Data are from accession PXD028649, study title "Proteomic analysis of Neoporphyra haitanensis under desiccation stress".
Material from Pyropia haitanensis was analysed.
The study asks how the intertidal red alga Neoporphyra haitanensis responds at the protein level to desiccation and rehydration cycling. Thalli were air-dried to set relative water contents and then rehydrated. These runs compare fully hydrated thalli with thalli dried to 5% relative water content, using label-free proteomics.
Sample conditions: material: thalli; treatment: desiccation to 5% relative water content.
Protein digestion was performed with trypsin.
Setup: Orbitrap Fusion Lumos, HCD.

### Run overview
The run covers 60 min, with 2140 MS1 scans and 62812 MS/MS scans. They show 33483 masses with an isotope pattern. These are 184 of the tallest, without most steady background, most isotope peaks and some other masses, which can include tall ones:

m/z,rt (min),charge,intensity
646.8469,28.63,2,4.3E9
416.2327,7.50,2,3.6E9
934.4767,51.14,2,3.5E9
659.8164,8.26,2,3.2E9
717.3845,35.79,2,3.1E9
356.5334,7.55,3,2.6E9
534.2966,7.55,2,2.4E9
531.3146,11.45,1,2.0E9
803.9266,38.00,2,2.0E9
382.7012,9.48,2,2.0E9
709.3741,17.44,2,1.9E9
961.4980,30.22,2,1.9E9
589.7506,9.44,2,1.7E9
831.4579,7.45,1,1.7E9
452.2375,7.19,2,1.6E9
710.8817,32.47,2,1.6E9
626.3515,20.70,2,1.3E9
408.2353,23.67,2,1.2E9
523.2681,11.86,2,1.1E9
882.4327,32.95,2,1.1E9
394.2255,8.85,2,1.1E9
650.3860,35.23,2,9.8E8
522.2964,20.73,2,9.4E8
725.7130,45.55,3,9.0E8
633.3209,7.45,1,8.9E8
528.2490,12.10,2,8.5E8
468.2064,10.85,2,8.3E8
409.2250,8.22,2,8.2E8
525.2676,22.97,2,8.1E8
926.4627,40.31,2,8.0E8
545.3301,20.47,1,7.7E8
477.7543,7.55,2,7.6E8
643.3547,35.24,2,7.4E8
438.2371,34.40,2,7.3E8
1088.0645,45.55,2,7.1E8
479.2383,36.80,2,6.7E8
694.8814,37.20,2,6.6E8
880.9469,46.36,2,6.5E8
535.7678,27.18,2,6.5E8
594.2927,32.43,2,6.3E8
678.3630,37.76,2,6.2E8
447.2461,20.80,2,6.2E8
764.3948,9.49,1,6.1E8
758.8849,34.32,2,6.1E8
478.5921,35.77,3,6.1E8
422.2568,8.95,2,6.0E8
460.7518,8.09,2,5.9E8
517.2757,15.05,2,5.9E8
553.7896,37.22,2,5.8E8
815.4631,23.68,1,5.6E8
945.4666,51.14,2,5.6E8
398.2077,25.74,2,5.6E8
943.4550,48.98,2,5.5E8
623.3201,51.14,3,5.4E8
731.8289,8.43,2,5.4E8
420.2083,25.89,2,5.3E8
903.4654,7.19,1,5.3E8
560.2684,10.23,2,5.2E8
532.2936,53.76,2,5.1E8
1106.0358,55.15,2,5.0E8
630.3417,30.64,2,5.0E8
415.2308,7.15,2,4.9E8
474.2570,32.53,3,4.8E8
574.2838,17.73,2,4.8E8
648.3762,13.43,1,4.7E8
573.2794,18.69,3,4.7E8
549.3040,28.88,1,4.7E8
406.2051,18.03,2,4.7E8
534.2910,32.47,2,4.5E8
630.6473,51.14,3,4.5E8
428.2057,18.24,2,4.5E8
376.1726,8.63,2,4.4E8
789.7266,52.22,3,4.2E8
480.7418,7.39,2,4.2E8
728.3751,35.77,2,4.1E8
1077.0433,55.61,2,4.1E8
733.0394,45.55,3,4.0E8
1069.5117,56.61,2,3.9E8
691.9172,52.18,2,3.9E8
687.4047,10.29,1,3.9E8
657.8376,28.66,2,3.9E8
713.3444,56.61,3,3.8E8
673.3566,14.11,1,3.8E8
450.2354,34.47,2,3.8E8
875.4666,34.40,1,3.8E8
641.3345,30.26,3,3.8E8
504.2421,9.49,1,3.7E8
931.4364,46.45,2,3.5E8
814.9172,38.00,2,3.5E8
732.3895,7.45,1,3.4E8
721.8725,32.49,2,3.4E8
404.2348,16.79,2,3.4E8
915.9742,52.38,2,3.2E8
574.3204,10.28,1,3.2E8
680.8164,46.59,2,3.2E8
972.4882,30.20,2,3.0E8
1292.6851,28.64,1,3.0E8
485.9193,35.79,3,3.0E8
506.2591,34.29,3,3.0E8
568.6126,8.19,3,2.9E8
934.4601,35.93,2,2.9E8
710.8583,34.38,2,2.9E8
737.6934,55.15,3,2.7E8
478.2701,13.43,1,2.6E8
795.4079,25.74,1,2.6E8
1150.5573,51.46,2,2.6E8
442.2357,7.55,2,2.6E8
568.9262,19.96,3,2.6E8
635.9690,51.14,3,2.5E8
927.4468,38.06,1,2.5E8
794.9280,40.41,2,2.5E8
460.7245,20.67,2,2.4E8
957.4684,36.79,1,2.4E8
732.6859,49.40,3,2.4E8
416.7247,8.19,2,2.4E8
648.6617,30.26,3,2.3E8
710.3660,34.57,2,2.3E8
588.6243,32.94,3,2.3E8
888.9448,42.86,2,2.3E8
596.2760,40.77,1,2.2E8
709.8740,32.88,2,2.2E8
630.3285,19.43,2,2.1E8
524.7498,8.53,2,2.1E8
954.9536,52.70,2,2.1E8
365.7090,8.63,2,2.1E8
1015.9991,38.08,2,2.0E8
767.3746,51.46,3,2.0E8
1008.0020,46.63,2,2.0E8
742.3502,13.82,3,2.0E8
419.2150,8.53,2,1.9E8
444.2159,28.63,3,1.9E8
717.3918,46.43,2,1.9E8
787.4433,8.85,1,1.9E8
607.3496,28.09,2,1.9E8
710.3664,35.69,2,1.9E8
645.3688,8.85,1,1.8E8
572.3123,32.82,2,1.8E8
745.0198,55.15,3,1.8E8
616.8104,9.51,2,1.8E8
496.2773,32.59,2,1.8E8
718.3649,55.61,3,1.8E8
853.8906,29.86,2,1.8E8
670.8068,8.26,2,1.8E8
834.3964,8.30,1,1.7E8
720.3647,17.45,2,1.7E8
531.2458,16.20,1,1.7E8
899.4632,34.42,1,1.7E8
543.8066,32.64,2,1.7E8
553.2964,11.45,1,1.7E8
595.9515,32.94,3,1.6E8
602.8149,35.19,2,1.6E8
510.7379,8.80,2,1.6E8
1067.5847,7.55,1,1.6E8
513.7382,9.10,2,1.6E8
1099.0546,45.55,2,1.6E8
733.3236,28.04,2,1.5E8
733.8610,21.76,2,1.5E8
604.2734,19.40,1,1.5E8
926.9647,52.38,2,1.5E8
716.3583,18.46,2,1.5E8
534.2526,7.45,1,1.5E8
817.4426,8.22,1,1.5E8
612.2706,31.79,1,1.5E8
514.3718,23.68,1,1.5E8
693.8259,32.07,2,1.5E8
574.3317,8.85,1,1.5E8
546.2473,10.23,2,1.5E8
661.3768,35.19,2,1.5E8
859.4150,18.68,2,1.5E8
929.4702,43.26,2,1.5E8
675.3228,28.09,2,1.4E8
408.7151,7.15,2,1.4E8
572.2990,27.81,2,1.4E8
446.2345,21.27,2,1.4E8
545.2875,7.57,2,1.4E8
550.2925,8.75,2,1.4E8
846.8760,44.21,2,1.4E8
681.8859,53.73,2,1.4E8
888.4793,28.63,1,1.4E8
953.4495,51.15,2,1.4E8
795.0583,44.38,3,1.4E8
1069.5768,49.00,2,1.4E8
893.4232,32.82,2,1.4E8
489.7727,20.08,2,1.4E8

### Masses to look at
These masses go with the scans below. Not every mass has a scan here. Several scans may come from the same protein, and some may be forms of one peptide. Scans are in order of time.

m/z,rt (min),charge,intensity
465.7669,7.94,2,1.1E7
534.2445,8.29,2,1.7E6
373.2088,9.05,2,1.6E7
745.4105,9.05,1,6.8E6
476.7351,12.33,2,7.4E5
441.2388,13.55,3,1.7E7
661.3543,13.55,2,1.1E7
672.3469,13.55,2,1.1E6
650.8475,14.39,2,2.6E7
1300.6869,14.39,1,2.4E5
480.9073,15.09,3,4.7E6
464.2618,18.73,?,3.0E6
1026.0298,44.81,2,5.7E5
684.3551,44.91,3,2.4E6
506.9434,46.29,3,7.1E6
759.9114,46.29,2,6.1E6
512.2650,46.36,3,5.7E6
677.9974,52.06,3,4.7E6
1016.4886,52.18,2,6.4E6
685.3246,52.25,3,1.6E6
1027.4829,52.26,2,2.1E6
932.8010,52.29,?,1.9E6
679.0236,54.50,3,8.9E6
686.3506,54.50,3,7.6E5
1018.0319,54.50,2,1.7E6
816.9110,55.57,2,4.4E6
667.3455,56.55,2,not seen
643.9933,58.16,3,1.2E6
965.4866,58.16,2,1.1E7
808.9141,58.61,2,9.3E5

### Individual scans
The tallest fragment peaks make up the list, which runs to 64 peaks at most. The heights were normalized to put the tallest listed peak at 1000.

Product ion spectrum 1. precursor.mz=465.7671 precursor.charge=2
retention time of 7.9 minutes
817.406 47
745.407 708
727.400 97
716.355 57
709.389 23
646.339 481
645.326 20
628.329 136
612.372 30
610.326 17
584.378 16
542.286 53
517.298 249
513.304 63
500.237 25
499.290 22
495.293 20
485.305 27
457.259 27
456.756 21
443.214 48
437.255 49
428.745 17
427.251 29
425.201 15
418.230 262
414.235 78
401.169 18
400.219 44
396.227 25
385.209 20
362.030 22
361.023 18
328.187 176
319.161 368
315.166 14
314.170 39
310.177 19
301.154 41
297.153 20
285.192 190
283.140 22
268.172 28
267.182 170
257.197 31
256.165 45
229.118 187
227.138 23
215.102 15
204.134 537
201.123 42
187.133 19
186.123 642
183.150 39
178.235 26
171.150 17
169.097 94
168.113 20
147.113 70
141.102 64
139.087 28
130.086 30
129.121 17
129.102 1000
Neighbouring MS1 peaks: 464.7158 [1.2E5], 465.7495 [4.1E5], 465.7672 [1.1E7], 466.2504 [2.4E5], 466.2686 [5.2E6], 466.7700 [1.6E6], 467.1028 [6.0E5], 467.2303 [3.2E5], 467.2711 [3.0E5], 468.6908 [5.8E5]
Interpreted peaks: {"y1+": 147.113, "y2+": 204.134, "y3+": 319.161, "y4+": 418.230, "y5+": 517.298, "y6+": 646.339, "y7+": 745.407, "y8++": 437.255, "b2+": 186.123, "b3+": 285.192, "b4+": 414.235, "b5+": 513.304, "b6+": 612.372, "b7+": 727.400, "y1-H2O+": 129.102, "y1-NH3+": 130.086, "y3-H2O+": 301.154, "y4-H2O+": 400.219, "y5-H2O+": 499.290, "y6-H2O+": 628.329, "y8-NH3++": 428.745, "b2-H2O+": 168.113, "b2-NH3+": 169.097, "b3-H2O+": 267.182, "b4-H2O+": 396.227, "b5-H2O+": 495.293, "b7-H2O+": 709.389, "a3+": 257.197, "a5+": 485.305, "a6+": 584.378, "int. VE-CO": 201.123, "int. VD": 215.102, "int. VE": 229.118, "int. VEV-H2O": 310.177, "int. VVD": 314.170, "int. VEV": 328.187, "int. EVVD": 443.214}
Sequence: GKVEVVDGK
Estimated probability: 99%
From: Uncharacterized protein (I4F81_010536, A0ACC3CDJ6, Pyropia yezoensis)

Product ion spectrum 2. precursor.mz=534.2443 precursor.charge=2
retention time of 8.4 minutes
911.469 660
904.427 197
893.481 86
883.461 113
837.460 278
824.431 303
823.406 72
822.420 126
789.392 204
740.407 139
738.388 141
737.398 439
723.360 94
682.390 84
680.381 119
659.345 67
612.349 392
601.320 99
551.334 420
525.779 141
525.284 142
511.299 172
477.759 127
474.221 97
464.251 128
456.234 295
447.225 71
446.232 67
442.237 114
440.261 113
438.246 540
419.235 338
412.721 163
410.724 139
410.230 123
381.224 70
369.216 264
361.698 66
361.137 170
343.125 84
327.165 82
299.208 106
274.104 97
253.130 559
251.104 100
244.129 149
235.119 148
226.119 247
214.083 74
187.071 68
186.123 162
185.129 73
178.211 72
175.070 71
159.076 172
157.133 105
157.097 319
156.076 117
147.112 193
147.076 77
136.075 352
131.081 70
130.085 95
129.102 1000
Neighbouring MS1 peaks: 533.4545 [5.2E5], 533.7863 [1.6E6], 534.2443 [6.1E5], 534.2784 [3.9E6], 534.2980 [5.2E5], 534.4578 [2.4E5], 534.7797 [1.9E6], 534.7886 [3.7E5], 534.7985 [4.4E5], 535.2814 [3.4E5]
Interpreted peaks: {"y1+": 147.112, "y4+": 464.251, "y5+": 601.320, "y7+": 789.392, "y8+": 904.427, "y1-H2O+": 129.102, "y1-NH3+": 130.085, "y4-NH3+": 447.225, "a2+": 251.104, "imm. Y": 136.075}
Sequence: YDSTHGPYK
Estimated probability: 85%
Close rivals: something unlisted 15%
From: Uncharacterized protein (I4F81_010536, A0ACC3CDJ6, Pyropia yezoensis)

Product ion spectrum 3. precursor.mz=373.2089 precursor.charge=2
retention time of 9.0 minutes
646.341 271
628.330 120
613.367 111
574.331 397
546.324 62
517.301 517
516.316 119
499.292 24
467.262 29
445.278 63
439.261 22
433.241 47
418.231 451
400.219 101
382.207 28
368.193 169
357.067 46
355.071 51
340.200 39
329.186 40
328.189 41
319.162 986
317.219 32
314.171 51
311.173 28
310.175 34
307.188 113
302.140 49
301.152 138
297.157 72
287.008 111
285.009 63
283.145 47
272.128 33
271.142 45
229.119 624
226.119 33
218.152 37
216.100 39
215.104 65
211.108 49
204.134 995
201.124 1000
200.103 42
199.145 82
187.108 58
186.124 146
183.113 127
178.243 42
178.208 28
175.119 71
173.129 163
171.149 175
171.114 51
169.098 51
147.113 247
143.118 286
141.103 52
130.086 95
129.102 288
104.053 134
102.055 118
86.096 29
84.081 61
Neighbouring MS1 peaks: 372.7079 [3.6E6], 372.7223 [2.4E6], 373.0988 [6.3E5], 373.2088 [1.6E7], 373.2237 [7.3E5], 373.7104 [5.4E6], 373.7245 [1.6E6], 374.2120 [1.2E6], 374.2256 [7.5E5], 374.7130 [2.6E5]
Compared with scan 1, the neutral mass is about 185.12 Da lighter. Shared peaks include scan 1's y1+, y2+, y3+, y4+, y5+ and y6+. Moved by the same mass: scan 1's b4+ to 229.119 (b2+ here), b5+ to 328.189 (b3+ here).
Interpreted peaks: {"y1+": 147.113, "y2+": 204.134, "y3+": 319.162, "y4+": 418.231, "y5+": 517.301, "y6+": 646.341, "b2+": 229.119, "b3+": 328.189, "y1-H2O+": 129.102, "y1-NH3+": 130.086, "y2-H2O+": 186.124, "y2-NH3+": 187.108, "y3-H2O+": 301.152, "y4-H2O+": 400.219, "y5-H2O+": 499.292, "y6-H2O+": 628.330, "b2-H2O+": 211.108, "b3-H2O+": 310.175, "a2+": 201.124, "int. VV-CO": 171.149, "int. VV": 199.145, "int. VD": 215.104, "int. VVD": 314.171, "imm. K-NH3": 84.081, "imm. E": 102.055}
Sequence: VEVVDGK
Estimated probability: 99%
From: Uncharacterized protein (I4F81_010536, A0ACC3CDJ6, Pyropia yezoensis)

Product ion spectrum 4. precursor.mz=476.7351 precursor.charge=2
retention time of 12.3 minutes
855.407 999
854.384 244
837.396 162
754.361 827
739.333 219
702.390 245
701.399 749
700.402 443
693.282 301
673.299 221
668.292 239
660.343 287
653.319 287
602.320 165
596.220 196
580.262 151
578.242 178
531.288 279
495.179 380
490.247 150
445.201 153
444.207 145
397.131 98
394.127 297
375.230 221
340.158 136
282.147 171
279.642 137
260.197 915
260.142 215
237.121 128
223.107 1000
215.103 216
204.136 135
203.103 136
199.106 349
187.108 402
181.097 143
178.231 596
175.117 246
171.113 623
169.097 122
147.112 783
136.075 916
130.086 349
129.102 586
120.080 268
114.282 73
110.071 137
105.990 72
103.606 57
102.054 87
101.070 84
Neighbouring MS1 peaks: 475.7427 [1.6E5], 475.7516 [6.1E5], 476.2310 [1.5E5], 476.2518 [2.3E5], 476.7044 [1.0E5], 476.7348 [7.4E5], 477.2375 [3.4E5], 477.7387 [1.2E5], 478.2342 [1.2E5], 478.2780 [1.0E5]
Interpreted peaks: {"y1+": 147.112, "y2+": 260.197, "y3+": 375.230, "y4+": 490.247, "y5+": 653.319, "y6+": 754.361, "y7+": 855.407, "b2+": 199.106, "b5+": 578.242, "b6+": 693.282, "y1-H2O+": 129.102, "y1-NH3+": 130.086, "y7-H2O+": 837.396, "b2-H2O+": 181.097, "b3-H2O+": 282.147, "b4-H2O+": 445.201, "a2+": 171.113, "int. TT": 203.103, "int. YDD": 394.127, "imm. Y": 136.075}
Sequence: PTTYDDIK
Estimated probability: 99%
From: Uncharacterized protein (I4F81_010536, A0ACC3CDJ6, Pyropia yezoensis)

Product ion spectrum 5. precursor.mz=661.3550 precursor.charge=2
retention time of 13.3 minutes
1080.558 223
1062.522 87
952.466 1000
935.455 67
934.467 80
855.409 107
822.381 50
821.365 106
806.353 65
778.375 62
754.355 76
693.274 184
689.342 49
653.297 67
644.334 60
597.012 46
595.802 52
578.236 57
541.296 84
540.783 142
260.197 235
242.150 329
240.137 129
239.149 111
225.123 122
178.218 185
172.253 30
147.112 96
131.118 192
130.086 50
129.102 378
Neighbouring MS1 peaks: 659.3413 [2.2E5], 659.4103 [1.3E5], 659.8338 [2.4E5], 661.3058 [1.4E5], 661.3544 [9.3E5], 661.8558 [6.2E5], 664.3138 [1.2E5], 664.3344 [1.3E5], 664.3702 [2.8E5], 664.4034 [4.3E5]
Relative to scan 4, this peptide measures about 369.24 Da heavier. Shared peaks include scan 4's y1+, y2+, y6+ and y7+.
Interpreted peaks: {"y1+": 147.112, "y2+": 260.197, "y6+": 754.355, "y7+": 855.409, "y8+": 952.466, "y9+": 1080.558, "y9++": 540.783, "b2+": 242.150, "y1-H2O+": 129.102, "y1-NH3+": 130.086, "y10-H2O++": 595.802, "b2-NH3+": 225.123, "int. PTTYDD": 693.274}
Sequence: LQKPTTYDDIK
Estimated probability: 99%
From: Uncharacterized protein (I4F81_010536, A0ACC3CDJ6, Pyropia yezoensis)

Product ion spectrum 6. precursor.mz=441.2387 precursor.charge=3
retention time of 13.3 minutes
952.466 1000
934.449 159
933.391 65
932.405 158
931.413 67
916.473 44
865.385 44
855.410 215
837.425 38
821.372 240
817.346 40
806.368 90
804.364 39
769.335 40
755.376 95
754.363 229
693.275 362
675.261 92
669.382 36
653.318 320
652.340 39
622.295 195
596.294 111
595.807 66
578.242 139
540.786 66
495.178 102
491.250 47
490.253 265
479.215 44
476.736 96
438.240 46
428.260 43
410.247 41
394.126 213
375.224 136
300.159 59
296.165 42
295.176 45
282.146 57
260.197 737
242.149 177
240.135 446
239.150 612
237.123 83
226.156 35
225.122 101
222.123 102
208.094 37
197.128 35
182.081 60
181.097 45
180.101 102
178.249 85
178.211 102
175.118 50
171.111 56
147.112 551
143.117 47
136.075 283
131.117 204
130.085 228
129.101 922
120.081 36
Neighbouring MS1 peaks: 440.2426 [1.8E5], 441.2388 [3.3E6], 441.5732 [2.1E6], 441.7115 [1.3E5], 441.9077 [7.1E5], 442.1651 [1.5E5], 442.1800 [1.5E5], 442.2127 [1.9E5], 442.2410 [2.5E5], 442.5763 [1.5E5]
Same neutral mass as scan 5, at another charge and at about the same time. Recurring here: that scan's b2+, y1+, y2+, y6+, y7+, y8+ and y9++.
Interpreted peaks: {"y1+": 147.112, "y2+": 260.197, "y3+": 375.224, "y4+": 490.253, "y5+": 653.318, "y6+": 754.363, "y7+": 855.410, "y8+": 952.466, "y8++": 476.736, "y9++": 540.786, "b2+": 242.149, "b6+": 669.382, "y1-H2O+": 129.101, "y1-NH3+": 130.085, "y8-H2O+": 934.449, "y10-H2O++": 595.807, "y10-NH3++": 596.294, "b2-NH3+": 225.122, "int. KP": 226.156, "int. YDD": 394.126, "int. PTTYDD": 693.275, "imm. Y": 136.075}
Sequence: LQKPTTYDDIK
Estimated probability: 99%
From: Uncharacterized protein (I4F81_010536, A0ACC3CDJ6, Pyropia yezoensis)

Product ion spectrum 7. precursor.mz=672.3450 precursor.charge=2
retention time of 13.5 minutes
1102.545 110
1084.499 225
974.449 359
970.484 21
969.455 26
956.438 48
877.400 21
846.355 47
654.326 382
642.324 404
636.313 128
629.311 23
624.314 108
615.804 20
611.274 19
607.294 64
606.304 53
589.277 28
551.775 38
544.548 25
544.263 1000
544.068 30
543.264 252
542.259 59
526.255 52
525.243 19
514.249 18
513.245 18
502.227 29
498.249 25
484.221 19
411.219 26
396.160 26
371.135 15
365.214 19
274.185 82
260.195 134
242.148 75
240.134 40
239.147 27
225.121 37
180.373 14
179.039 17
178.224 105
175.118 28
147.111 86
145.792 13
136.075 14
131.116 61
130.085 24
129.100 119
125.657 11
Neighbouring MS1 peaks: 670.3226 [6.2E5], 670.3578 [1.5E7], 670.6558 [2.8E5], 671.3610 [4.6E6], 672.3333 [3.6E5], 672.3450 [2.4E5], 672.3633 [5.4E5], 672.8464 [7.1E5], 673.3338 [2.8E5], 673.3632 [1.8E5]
Compared with scan 5, this peptide measures about 21.98 Da heavier. Recurring here: scan 5's b2+, y1+ and y2+. Shifted by that mass, divided by the ion's charge: scan 5's y7+ to 877.400, y8+ to 974.449, y9+ to 1102.545, y9++ to 551.775.
Interpreted peaks: {"y1+": 147.111, "y2+": 260.195, "y7+": 877.400, "y8+": 974.449, "y9+": 1102.545, "y9++": 551.775, "y10++": 615.804, "b2+": 242.148, "b8+": 969.455, "b9+": 1084.499, "y1-NH3+": 130.085, "y8-H2O+": 956.438, "y9-NH3++": 543.264, "y10-NH3++": 607.294, "b2-NH3+": 225.121, "imm. Y": 136.075}
Sequence: LQKPTTYDDIK + a sodium ion in place of a proton (+21.982 Da) (site open)
Estimated probability: 90%
From: Uncharacterized protein (I4F81_010536, A0ACC3CDJ6, Pyropia yezoensis)

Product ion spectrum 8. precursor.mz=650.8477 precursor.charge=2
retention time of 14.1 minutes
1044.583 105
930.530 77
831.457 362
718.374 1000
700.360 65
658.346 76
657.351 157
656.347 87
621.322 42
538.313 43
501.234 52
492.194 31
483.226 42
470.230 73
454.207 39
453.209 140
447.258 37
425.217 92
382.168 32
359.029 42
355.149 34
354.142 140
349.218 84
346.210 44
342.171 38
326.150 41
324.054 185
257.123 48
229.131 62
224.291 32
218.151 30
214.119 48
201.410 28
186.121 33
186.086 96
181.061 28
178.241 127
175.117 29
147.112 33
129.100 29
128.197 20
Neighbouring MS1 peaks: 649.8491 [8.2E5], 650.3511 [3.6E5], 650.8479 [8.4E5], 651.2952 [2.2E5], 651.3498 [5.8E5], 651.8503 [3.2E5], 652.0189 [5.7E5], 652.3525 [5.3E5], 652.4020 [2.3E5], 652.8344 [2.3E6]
Interpreted peaks: {"y1+": 147.112, "y2+": 218.151, "y4+": 346.210, "y5+": 447.258, "y7+": 621.322, "y8+": 718.374, "y9+": 831.457, "y10+": 930.530, "y11+": 1044.583, "b3+": 186.086, "b4+": 257.123, "b6+": 470.230, "y8-H2O+": 700.360, "b5-NH3+": 354.142, "b6-NH3+": 453.209, "a4+": 229.131, "int. NV": 214.119, "int. PSSTGA": 501.234}
Sequence: GAGANVIPSSTGAAK
Estimated probability: 99%
From: Uncharacterized protein (I4F81_010536, A0ACC3CDJ6, Pyropia yezoensis)

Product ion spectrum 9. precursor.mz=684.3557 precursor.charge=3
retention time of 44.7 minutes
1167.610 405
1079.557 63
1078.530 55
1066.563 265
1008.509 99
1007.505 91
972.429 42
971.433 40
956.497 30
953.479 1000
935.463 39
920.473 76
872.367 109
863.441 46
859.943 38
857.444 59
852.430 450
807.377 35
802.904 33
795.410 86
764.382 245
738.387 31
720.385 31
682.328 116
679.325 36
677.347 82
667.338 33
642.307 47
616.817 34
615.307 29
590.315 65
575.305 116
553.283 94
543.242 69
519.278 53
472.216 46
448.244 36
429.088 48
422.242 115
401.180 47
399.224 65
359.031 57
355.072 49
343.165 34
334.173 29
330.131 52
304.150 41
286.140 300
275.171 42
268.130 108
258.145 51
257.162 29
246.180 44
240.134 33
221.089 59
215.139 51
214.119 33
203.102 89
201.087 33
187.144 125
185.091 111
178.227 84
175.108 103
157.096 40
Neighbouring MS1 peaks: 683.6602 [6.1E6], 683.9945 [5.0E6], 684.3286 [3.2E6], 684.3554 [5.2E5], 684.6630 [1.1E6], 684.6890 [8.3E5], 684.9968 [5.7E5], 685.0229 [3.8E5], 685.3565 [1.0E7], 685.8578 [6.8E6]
Interpreted peaks: {"y2+": 275.171, "y7+": 720.385, "y8+": 857.444, "y9+": 956.497, "y14++": 738.387, "b2+": 221.089, "b3+": 334.173, "b15++": 802.904, "y2-H2O+": 257.162, "y2-NH3+": 258.145, "b6-H2O+": 615.307}
Sequence: YGILEGLM(ox)TTVHATTATQK
Estimated probability: 90%
From: Uncharacterized protein (I4F81_010536, A0ACC3CDJ6, Pyropia yezoensis)

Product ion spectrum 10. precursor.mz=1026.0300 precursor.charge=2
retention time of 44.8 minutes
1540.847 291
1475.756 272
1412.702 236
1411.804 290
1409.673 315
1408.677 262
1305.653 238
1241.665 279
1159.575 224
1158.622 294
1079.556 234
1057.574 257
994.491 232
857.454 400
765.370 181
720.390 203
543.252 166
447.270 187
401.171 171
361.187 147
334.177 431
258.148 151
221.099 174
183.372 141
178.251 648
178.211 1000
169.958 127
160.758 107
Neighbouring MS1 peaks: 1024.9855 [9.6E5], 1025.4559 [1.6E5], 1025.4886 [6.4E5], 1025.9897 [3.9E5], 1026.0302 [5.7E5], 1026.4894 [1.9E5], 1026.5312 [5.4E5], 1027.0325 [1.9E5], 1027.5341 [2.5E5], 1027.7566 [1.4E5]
Same neutral mass as scan 9, in a different charge state and at about the same time. The peaks in common include scan 9's b3+, y7+ and y8+.
Interpreted peaks: {"y7+": 720.390, "y8+": 857.454, "y10+": 1057.574, "y11+": 1158.622, "y12+": 1305.653, "y14+": 1475.756, "b3+": 334.177, "b9+": 994.491, "y2-NH3+": 258.148}
Sequence: YGILEGLM(ox)TTVHATTATQK
Estimated probability: 90%
From: Uncharacterized protein (I4F81_010536, A0ACC3CDJ6, Pyropia yezoensis)

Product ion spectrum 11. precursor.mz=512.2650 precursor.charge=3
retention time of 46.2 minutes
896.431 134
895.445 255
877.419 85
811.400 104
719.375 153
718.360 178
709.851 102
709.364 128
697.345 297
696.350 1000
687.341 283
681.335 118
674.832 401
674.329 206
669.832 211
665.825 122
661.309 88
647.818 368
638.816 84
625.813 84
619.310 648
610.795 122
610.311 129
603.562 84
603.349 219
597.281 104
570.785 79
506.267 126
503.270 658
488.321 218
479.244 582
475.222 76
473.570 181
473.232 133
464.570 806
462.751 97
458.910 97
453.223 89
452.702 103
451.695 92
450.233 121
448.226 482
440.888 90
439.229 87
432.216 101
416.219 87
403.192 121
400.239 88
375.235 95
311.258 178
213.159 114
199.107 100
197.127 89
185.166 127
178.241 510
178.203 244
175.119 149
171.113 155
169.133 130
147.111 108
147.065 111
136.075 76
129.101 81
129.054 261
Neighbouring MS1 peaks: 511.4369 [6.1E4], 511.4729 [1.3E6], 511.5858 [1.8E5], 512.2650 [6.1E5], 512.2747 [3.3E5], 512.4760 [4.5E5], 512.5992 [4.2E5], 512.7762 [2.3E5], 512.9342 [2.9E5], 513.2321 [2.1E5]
Interpreted peaks: {"y1+": 175.119, "y3+": 375.235, "y4+": 488.321, "y10++": 570.785, "y11++": 619.310, "y12++": 669.832, "y13++": 718.360, "y13+++": 479.244, "b2+": 197.127, "b7+": 696.350, "y11-H2O++": 610.311, "y11-NH3++": 610.795, "y13-NH3++": 709.851, "a2+": 169.133, "precursor-H2O+++": 506.267}
Sequence: VPTPDVSVVDLTVR + a calcium ion in place of two protons (+37.947 Da) (site open)
Estimated probability: 90%
From: Uncharacterized protein (I4F81_010536, A0ACC3CDJ6, Pyropia yezoensis)

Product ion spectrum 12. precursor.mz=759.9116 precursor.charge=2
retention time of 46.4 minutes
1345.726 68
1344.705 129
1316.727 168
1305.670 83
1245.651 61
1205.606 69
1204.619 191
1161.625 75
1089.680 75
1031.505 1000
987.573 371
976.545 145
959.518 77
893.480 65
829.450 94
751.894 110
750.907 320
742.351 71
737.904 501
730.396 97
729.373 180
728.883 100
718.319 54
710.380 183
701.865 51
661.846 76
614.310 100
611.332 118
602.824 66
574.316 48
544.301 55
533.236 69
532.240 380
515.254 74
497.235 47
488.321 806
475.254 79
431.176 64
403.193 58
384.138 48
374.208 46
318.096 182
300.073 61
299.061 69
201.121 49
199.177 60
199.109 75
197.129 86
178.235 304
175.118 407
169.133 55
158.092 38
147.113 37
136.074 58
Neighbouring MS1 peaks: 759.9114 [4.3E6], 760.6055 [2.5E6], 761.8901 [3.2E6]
Relative to scan 11, this peptide measures about 15.96 Da lighter. The peaks in common include that scan's b2+, y1+ and y4+. Shifted by that mass, divided by the ion's charge: that scan's y11++ to 611.332, y12++ to 661.846, y13++ to 710.380.
Interpreted peaks: {"y1+": 175.118, "y4+": 488.321, "y11++": 611.332, "y12++": 661.846, "y13++": 710.380, "b2+": 197.129, "b5+": 532.240, "b10+": 1031.505, "b12+": 1245.651, "b13+": 1344.705, "y1-NH3+": 158.092, "y11-NH3+": 1204.619, "y12-NH3+": 1305.670, "y13-NH3++": 701.865, "a2+": 169.133, "precursor-H2O++": 750.907, "int. PT": 199.109}
Sequence: VPTPDVSVVDLTVR, carrying a sodium ion in place of a proton (+21.982 Da) at an undetermined site
Estimated probability: 90%
From: Uncharacterized protein (I4F81_010536, A0ACC3CDJ6, Pyropia yezoensis)

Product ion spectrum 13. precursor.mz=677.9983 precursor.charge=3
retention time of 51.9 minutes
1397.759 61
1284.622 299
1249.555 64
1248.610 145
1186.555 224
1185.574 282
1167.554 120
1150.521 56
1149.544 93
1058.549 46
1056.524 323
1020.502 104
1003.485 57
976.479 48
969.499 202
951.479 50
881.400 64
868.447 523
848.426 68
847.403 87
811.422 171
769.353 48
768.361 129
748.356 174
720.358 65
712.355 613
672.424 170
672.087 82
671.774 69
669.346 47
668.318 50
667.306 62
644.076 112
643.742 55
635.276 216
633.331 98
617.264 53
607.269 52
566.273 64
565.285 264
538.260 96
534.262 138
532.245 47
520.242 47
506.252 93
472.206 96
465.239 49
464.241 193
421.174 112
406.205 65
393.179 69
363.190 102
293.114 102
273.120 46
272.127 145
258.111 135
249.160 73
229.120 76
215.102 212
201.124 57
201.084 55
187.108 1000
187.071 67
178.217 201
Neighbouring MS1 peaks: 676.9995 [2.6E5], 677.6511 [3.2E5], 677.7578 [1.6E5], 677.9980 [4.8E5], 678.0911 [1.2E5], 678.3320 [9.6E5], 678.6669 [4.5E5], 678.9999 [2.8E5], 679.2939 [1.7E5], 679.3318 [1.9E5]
Interpreted peaks: {"y3+": 363.190, "y4+": 464.241, "y5+": 565.285, "y6+": 712.355, "y7+": 811.422, "y8+": 868.447, "y9+": 969.499, "y10+": 1056.524, "y11+": 1185.574, "y12+": 1284.622, "b2+": 215.102, "b3+": 272.127, "b5+": 472.206, "b6+": 635.276, "b7+": 748.356, "b9+": 976.479, "y9-H2O+": 951.479, "y10-NH3++": 520.242, "y11-H2O+": 1167.554, "b6-H2O+": 617.264, "a2+": 187.108, "a7+": 720.358, "int. VE-CO": 201.124, "int. VE": 229.120, "int. GAE": 258.111, "int. EY": 293.114, "int. GAEY": 421.174}
Sequence: DVGAEYIVESTGVFTTTDK
Estimated probability: 99%
From: Uncharacterized protein (I4F81_010536, A0ACC3CDJ6, Pyropia yezoensis)

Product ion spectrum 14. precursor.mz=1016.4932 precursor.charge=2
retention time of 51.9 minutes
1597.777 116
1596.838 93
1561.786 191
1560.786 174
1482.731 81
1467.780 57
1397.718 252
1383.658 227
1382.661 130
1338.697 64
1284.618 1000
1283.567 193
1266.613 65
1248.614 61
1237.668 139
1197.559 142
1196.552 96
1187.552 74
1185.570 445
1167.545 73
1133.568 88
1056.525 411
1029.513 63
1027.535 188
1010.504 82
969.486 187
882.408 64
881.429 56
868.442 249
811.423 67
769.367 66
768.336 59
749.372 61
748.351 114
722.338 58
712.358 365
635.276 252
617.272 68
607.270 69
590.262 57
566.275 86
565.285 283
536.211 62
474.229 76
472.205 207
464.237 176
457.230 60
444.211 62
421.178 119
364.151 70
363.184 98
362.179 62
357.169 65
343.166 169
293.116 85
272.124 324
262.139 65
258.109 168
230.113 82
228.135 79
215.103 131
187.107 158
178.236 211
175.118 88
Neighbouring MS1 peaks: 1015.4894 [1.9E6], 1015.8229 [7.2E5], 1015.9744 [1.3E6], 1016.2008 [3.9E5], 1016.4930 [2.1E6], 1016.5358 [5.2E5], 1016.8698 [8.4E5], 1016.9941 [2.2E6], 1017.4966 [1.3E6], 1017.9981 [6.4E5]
The same neutral mass as scan 13, in a different charge state and at about the same time. Recurring here: that scan's y5+, y6+, y7+, y8+, y9+, y10+, y11+ and y12+.
Interpreted peaks: {"y2+": 262.139, "y3+": 363.184, "y4+": 464.237, "y5+": 565.285, "y6+": 712.358, "y7+": 811.423, "y8+": 868.442, "y9+": 969.486, "y10+": 1056.525, "y11+": 1185.570, "y12+": 1284.618, "y13+": 1397.718, "y14+": 1560.786, "b2+": 215.103, "b3+": 272.124, "b4+": 343.166, "b5+": 472.205, "b6+": 635.276, "b7+": 748.351, "y11-H2O+": 1167.545, "y12-H2O+": 1266.613, "a2+": 187.107, "a5+": 444.211, "a6+": 607.270, "int. VGA": 228.135, "int. GAE": 258.109, "int. EY": 293.116, "int. AEY": 364.151, "y14+ 13C": 1561.786}
Sequence: DVGAEYIVESTGVFTTTDK
Estimated probability: 99%
From: Uncharacterized protein (I4F81_010536, A0ACC3CDJ6, Pyropia yezoensis)

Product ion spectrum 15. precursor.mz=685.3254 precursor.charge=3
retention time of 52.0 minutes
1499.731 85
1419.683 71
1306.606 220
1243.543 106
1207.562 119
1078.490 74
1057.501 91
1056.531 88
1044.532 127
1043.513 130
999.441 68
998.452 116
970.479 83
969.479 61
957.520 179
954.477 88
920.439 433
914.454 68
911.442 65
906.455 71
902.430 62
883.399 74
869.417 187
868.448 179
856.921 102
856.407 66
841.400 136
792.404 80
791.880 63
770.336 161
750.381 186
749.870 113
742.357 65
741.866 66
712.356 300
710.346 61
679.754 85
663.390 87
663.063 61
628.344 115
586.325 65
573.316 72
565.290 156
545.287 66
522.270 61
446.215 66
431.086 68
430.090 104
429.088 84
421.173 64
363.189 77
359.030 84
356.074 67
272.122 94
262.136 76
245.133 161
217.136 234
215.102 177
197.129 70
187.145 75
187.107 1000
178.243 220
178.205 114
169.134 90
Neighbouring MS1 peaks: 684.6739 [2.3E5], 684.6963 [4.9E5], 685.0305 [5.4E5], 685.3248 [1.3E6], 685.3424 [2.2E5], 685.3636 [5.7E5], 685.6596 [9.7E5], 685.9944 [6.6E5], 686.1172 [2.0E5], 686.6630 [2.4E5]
Compared with scan 13, the neutral mass is about 21.98 Da heavier. The peaks in common include scan 13's b2+, b3+, y3+, y5+, y6+, y8+, y9+ and y10+. Moved by the same mass: that scan's b9+ to 998.452, y11+ to 1207.562, y12+ to 1306.606.
Interpreted peaks: {"y2+": 262.136, "y3+": 363.189, "y5+": 565.290, "y6+": 712.356, "y8+": 868.448, "y9+": 969.479, "y10+": 1056.531, "y11+": 1207.562, "y12+": 1306.606, "y13+": 1419.683, "y13++": 710.346, "y14++": 791.880, "y15++": 856.407, "y17++": 920.439, "b2+": 215.102, "b3+": 272.122, "b9+": 998.452, "b12+": 1243.543, "y16-NH3++": 883.399, "y17-H2O++": 911.442, "a2+": 187.107, "int. GAEY": 421.173}
Sequence: DVGAEYIVESTGVFTTTDK with a sodium ion in place of a proton (+21.982 Da); the site is not settled
Estimated probability: 90%
From: Uncharacterized protein (I4F81_010536, A0ACC3CDJ6, Pyropia yezoensis)

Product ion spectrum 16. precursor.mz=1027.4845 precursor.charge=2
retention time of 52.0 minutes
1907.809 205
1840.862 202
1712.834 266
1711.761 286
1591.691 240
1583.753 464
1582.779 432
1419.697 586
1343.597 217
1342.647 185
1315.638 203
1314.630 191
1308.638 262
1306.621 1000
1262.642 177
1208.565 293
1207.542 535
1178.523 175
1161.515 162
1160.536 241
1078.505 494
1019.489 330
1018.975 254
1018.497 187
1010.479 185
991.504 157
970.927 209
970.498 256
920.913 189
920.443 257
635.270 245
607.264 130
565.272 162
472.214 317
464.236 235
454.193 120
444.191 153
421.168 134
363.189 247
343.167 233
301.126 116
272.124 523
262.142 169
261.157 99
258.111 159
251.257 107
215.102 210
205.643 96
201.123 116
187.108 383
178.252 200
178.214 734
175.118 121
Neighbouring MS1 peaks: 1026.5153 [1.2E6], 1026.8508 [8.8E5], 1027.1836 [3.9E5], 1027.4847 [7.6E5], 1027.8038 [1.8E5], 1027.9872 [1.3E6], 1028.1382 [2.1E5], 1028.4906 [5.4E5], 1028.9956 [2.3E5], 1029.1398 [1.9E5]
The same neutral mass as scan 15, at another charge and at about the same time. The peaks in common include that scan's b2+, b3+, y2+, y3+, y11+, y12+, y13+ and y17++.
Interpreted peaks: {"y2+": 262.142, "y3+": 363.189, "y4+": 464.236, "y5+": 565.272, "y11+": 1207.542, "y12+": 1306.621, "y13+": 1419.697, "y14+": 1582.779, "y17++": 920.443, "b2+": 215.102, "b3+": 272.124, "b4+": 343.167, "b6+": 635.270, "b5-H2O+": 454.193, "a2+": 187.108, "precursor-H2O++": 1018.497, "precursor-NH3++": 1018.975, "int. GAE": 258.111}
Sequence: DVGAEYIVESTGVFTTTDK and a sodium ion in place of a proton (+21.982 Da), position not fixed by the fragments
Estimated probability: 90%
From: Uncharacterized protein (I4F81_010536, A0ACC3CDJ6, Pyropia yezoensis)

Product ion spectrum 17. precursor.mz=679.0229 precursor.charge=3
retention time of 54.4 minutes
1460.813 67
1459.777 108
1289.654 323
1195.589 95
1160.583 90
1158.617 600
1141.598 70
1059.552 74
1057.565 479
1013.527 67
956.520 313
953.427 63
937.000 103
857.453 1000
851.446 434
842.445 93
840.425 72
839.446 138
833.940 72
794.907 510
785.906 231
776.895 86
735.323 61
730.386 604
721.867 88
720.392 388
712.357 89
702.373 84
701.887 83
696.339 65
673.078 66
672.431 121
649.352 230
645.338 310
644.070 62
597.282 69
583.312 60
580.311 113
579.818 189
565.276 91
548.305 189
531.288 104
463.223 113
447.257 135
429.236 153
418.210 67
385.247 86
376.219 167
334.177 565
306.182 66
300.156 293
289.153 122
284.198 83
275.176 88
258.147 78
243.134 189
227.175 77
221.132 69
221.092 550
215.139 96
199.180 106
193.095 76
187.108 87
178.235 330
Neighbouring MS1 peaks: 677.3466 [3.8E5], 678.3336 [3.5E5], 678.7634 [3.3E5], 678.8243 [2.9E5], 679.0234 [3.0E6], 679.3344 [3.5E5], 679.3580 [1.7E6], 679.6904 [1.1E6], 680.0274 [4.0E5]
Against scan 9, the neutral mass is about 16.00 Da lighter. Recurring here: that scan's b2+, b3+, y2+, y7+ and y8+. Shifted by that mass, divided by the ion's charge: scan 9's b15++ to 794.907, y14++ to 730.386.
Interpreted peaks: {"y2+": 275.176, "y3+": 376.219, "y5+": 548.305, "y6+": 649.352, "y7+": 720.392, "y8+": 857.453, "y9+": 956.520, "y10+": 1057.565, "y11+": 1158.617, "y11++": 579.818, "y12+": 1289.654, "y12++": 645.338, "y14+": 1459.777, "y14++": 730.386, "y16++": 851.446, "b2+": 221.092, "b3+": 334.177, "b4+": 447.257, "b15++": 794.907, "y2-NH3+": 258.147, "y7-H2O+": 702.373, "y8-H2O+": 839.446, "y8-NH3+": 840.425, "y11-NH3+": 1141.598, "y14-NH3++": 721.867, "y16-H2O++": 842.445, "b15-H2O++": 785.906, "a2+": 193.095, "a3+": 306.182, "int. IL-CO": 199.180, "int. LE-CO": 215.139, "int. IL": 227.175, "int. LE": 243.134, "int. GIL": 284.198, "int. LEG": 300.156}
Sequence: YGILEGLMTTVHATTATQK
Estimated probability: 99%
From: Uncharacterized protein (I4F81_010536, A0ACC3CDJ6, Pyropia yezoensis)

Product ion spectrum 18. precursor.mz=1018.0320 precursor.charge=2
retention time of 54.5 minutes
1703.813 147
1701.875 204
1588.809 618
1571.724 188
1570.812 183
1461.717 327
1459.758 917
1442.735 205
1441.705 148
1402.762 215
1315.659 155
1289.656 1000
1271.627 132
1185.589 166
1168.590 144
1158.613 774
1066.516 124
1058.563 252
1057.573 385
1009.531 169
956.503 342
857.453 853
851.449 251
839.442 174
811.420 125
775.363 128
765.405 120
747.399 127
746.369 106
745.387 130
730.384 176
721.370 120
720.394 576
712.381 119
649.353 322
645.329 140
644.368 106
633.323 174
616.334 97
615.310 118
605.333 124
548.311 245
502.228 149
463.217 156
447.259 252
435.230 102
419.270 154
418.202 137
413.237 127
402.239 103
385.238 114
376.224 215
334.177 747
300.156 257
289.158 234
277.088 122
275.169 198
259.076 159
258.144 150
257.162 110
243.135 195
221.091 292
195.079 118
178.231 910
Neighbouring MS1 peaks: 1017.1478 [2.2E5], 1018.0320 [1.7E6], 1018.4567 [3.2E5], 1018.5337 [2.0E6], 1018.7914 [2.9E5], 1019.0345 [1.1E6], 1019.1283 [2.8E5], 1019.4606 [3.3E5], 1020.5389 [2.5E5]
The same neutral mass as scan 17, at another charge and at about the same time. Recurring here: that scan's y9+, y10+, y11+, y12+, y12++, y14+, y14++ and y16++.
Interpreted peaks: {"y2+": 275.169, "y3+": 376.224, "y5+": 548.311, "y6+": 649.353, "y7+": 720.394, "y8+": 857.453, "y9+": 956.503, "y10+": 1057.573, "y11+": 1158.613, "y12+": 1289.656, "y12++": 645.329, "y13+": 1402.762, "y14+": 1459.758, "y14++": 730.384, "y16+": 1701.875, "y16++": 851.449, "b2+": 221.091, "b3+": 334.177, "b4+": 447.259, "b6+": 633.323, "b12+": 1315.659, "b15+": 1588.809, "y2-H2O+": 257.162, "y2-NH3+": 258.144, "y8-H2O+": 839.442, "y12-H2O+": 1271.627, "y14-NH3+": 1442.735, "y14-H2O++": 721.370, "b6-H2O+": 615.310, "b15-H2O+": 1570.812, "a6+": 605.333, "precursor-NH3++": 1009.531, "int. LE": 243.135, "int. LEG": 300.156}
Sequence: YGILEGLMTTVHATTATQK
Estimated probability: 99%
From: Uncharacterized protein (I4F81_010536, A0ACC3CDJ6, Pyropia yezoensis)

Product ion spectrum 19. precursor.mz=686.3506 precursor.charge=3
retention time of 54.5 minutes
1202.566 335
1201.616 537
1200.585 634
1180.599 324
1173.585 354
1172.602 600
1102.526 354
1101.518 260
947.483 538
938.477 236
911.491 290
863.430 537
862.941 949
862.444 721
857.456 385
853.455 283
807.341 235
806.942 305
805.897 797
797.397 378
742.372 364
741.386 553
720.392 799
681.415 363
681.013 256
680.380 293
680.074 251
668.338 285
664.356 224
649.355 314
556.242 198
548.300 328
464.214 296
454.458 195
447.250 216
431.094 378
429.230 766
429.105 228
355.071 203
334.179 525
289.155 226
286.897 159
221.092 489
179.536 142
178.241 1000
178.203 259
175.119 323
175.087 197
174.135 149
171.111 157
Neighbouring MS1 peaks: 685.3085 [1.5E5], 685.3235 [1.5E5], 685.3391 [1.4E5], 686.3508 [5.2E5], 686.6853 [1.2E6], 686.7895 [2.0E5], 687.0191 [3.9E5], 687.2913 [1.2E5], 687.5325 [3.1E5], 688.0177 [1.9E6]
Interpreted peaks: none
Sequence: no reliable match

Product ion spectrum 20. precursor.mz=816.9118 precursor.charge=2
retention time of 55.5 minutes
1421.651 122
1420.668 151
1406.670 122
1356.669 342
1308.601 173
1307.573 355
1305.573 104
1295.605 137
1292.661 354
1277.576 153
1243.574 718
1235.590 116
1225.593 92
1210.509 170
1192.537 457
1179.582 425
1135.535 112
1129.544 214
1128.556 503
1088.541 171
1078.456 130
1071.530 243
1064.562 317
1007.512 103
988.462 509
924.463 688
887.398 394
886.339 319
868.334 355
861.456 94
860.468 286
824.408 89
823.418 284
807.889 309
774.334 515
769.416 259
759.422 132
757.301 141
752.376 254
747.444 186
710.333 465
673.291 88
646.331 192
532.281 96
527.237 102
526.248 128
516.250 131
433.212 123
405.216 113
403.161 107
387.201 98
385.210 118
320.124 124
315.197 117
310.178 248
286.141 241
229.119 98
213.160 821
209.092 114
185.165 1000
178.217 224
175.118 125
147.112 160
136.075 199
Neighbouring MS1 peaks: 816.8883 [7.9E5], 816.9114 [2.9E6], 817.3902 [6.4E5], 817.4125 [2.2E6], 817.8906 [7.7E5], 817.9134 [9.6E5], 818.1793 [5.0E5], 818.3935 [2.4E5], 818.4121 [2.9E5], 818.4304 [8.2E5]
Interpreted peaks: {"y1+": 175.118, "y4+": 526.248, "y5+": 673.291, "y6+": 774.334, "y7+": 887.398, "y8+": 988.462, "y9+": 1135.535, "y10+": 1192.537, "y11+": 1307.573, "y12+": 1420.668, "b2+": 213.160, "y6-CH4SO+": 710.333, "y6-NH3+": 757.301, "y7-CH4SO+": 823.418, "y8-CH4SO+": 924.463, "y9-CH4SO+": 1071.530, "y10-CH4SO+": 1128.556, "y11-CH4SO+": 1243.574, "y12-CH4SO+": 1356.669, "a2+": 185.165, "precursor-H2O++": 807.889, "int. IDG": 286.141, "int. DGF": 320.124, "int. VIDG": 385.210, "int. IDGF": 433.212}
Sequence: LVIDGFTITM(ox)FGM(ox)R
Estimated probability: 99%
From: Uncharacterized protein (I4F81_010536, A0ACC3CDJ6, Pyropia yezoensis)

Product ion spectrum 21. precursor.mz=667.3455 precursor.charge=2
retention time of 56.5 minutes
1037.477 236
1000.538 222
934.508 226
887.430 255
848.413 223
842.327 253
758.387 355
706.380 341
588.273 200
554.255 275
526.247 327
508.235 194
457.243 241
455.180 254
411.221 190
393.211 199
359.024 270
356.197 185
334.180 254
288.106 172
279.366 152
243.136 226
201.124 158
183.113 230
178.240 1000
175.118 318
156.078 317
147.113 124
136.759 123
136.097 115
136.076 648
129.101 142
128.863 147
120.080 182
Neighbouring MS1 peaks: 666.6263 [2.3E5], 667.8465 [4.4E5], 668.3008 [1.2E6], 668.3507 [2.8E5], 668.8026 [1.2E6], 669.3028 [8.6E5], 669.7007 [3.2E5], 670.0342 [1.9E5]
Compared with scan 17, this peptide measures about 701.37 Da lighter. Recurring here: scan 17's b3+. Moved by the same mass: scan 17's y8+ to 156.078 (y1+ here), y10+ to 356.197 (y3+ here), y11+ to 457.243 (y4+ here), y12+ to 588.273 (y5+ here).
Interpreted peaks: {"y1+": 156.078, "y3+": 356.197, "y4+": 457.243, "y5+": 588.273, "y7+": 758.387, "y8+": 887.430, "y9+": 1000.538, "b3+": 334.180, "imm. Y": 136.076}
Sequence: YGILEGLMTTVH
Estimated probability: 99%
From: Uncharacterized protein (I4F81_010536, A0ACC3CDJ6, Pyropia yezoensis)

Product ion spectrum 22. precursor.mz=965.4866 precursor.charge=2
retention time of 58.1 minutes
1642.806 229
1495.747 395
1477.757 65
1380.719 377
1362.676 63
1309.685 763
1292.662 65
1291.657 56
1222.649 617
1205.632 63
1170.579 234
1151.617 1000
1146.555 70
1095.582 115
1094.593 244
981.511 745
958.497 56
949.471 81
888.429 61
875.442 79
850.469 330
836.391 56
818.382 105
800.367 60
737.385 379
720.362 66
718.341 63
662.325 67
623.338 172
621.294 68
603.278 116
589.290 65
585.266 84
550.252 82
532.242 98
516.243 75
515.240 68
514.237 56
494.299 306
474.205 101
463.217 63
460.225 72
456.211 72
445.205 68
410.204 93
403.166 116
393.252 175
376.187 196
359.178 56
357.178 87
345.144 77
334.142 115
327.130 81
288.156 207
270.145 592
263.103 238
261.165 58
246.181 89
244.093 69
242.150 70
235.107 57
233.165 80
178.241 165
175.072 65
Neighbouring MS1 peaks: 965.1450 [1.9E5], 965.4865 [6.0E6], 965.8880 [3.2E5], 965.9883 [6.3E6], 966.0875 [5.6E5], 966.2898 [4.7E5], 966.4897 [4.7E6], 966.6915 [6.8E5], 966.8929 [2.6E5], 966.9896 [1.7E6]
Interpreted peaks: {"y2+": 246.181, "y3+": 393.252, "y4+": 494.299, "y5+": 623.338, "y6+": 737.385, "y7+": 850.469, "y8+": 981.511, "y9+": 1094.593, "y10+": 1151.617, "y11+": 1222.649, "y12+": 1309.685, "y13+": 1380.719, "y14+": 1495.747, "y15+": 1642.806, "b2+": 175.072, "b3+": 288.156, "b5+": 550.252, "b6+": 621.294, "b10+": 949.471, "y6-NH3+": 720.362, "y11-NH3+": 1205.632, "y12-NH3+": 1292.662, "b3-H2O+": 270.145, "b5-H2O+": 532.242, "b6-H2O+": 603.278, "int. FD-CO": 235.107, "int. AGI": 242.150, "int. NE": 244.093, "int. FD": 263.103, "int. NET-H2O": 327.130, "int. FDA": 334.142, "int. NET": 345.144, "int. LNE": 357.178, "int. MLN": 359.178, "int. IFD": 376.187, "int. SIFD": 463.217}
Sequence: SSIFDASAGIMLNETFVK
Estimated probability: 99%
From: Uncharacterized protein (I4F81_010536, A0ACC3CDJ6, Pyropia yezoensis)

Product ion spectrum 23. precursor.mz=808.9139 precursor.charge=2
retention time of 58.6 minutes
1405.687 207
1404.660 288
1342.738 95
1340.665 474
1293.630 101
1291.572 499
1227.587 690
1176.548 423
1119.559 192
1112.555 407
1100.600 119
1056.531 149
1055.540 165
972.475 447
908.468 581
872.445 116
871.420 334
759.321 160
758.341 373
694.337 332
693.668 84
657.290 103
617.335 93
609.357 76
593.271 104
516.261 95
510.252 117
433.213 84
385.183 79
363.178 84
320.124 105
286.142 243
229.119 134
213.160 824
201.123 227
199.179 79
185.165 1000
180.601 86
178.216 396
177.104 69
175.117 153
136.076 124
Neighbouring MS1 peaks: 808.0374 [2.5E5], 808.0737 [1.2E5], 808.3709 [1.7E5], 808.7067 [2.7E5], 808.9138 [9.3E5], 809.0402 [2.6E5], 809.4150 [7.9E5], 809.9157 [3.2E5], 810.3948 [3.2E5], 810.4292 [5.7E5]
Relative to scan 20, the neutral mass is about 16.00 Da lighter. Shared peaks include scan 20's b2+ and y1+. Moved by the same mass: that scan's y4+ to 510.252, y5+ to 657.290, y6+ to 758.341, y7+ to 871.420, y8+ to 972.475.
Interpreted peaks: {"y1+": 175.117, "y3+": 363.178, "y4+": 510.252, "y5+": 657.290, "y6+": 758.341, "y7+": 871.420, "y8+": 972.475, "y10+": 1176.548, "y11+": 1291.572, "y12+": 1404.660, "b2+": 213.160, "y8-CH4SO+": 908.468, "y9-CH4SO+": 1055.540, "y10-CH4SO+": 1112.555, "y11-CH4SO+": 1227.587, "y12-CH4SO+": 1340.665, "y12-NH3++": 694.337, "b12-H2O+": 1293.630, "a2+": 185.165, "int. ID-CO": 201.123, "int. ID": 229.119, "int. IDG": 286.142, "int. DGF": 320.124}
Sequence: LVIDGFTITM(ox)FGMR
Estimated probability: 98%
From: Uncharacterized protein (I4F81_010536, A0ACC3CDJ6, Pyropia yezoensis)

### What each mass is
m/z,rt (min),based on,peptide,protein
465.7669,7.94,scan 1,GKVEVVDGK,Uncharacterized protein (A0ACC3CDJ6)
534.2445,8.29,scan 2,YDSTHGPYK,Uncharacterized protein (A0ACC3CDJ6)
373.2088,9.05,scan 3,VEVVDGK,Uncharacterized protein (A0ACC3CDJ6)
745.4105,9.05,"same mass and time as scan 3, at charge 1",VEVVDGK,Uncharacterized protein (A0ACC3CDJ6)
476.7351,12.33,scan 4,PTTYDDIK,Uncharacterized protein (A0ACC3CDJ6)
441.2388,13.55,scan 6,LQKPTTYDDIK,Uncharacterized protein (A0ACC3CDJ6)
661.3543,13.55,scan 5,LQKPTTYDDIK,Uncharacterized protein (A0ACC3CDJ6)
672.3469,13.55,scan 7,"LQKPTTYDDIK, carrying a sodium ion in place of a proton (+21.982 Da) at an undetermined site",Uncharacterized protein (A0ACC3CDJ6)
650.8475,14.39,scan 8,GAGANVIPSSTGAAK,Uncharacterized protein (A0ACC3CDJ6)
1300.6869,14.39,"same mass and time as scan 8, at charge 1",GAGANVIPSSTGAAK,Uncharacterized protein (A0ACC3CDJ6)
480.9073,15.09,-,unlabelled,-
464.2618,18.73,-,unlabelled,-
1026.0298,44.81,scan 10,YGILEGLM(ox)TTVHATTATQK,Uncharacterized protein (A0ACC3CDJ6)
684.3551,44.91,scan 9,YGILEGLM(ox)TTVHATTATQK,Uncharacterized protein (A0ACC3CDJ6)
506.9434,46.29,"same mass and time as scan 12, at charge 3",VPTPDVSVVDLTVR with a sodium ion in place of a proton (+21.982 Da) (unlocalised),Uncharacterized protein (A0ACC3CDJ6)
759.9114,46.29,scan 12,VPTPDVSVVDLTVR + a sodium ion in place of a proton (+21.982 Da) (site open),Uncharacterized protein (A0ACC3CDJ6)
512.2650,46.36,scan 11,VPTPDVSVVDLTVR with a calcium ion in place of two protons (+37.947 Da); the site is not settled,Uncharacterized protein (A0ACC3CDJ6)
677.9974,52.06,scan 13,DVGAEYIVESTGVFTTTDK,Uncharacterized protein (A0ACC3CDJ6)
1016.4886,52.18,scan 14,DVGAEYIVESTGVFTTTDK,Uncharacterized protein (A0ACC3CDJ6)
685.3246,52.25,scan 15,DVGAEYIVESTGVFTTTDK with a sodium ion in place of a proton (+21.982 Da) (unlocalised),Uncharacterized protein (A0ACC3CDJ6)
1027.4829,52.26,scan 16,DVGAEYIVESTGVFTTTDK with a sodium ion in place of a proton (+21.982 Da); the site is not settled,Uncharacterized protein (A0ACC3CDJ6)
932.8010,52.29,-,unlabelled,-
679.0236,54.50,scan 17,YGILEGLMTTVHATTATQK,Uncharacterized protein (A0ACC3CDJ6)
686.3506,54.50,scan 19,unlabelled,-
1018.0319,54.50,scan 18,YGILEGLMTTVHATTATQK,Uncharacterized protein (A0ACC3CDJ6)
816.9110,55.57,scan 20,LVIDGFTITM(ox)FGM(ox)R,Uncharacterized protein (A0ACC3CDJ6)
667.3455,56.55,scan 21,YGILEGLMTTVH,Uncharacterized protein (A0ACC3CDJ6)
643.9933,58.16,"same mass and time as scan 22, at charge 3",SSIFDASAGIMLNETFVK,Uncharacterized protein (A0ACC3CDJ6)
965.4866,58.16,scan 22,SSIFDASAGIMLNETFVK,Uncharacterized protein (A0ACC3CDJ6)
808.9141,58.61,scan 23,LVIDGFTITM(ox)FGMR,Uncharacterized protein (A0ACC3CDJ6)

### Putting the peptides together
- Scans 1, 2, 3, 4, 5, 6, 7, 8, 9, 10, 11, 12, 13, 14, 15, 16, 17, 18, 20, 21, 22 and 23: 12 peptides of Uncharacterized protein (I4F81_010536, A0ACC3CDJ6, Pyropia yezoensis). These scans cover residues 48-79, 88-106, 167-185, 200-214, 234-258 and 291-308 of its 336 residues.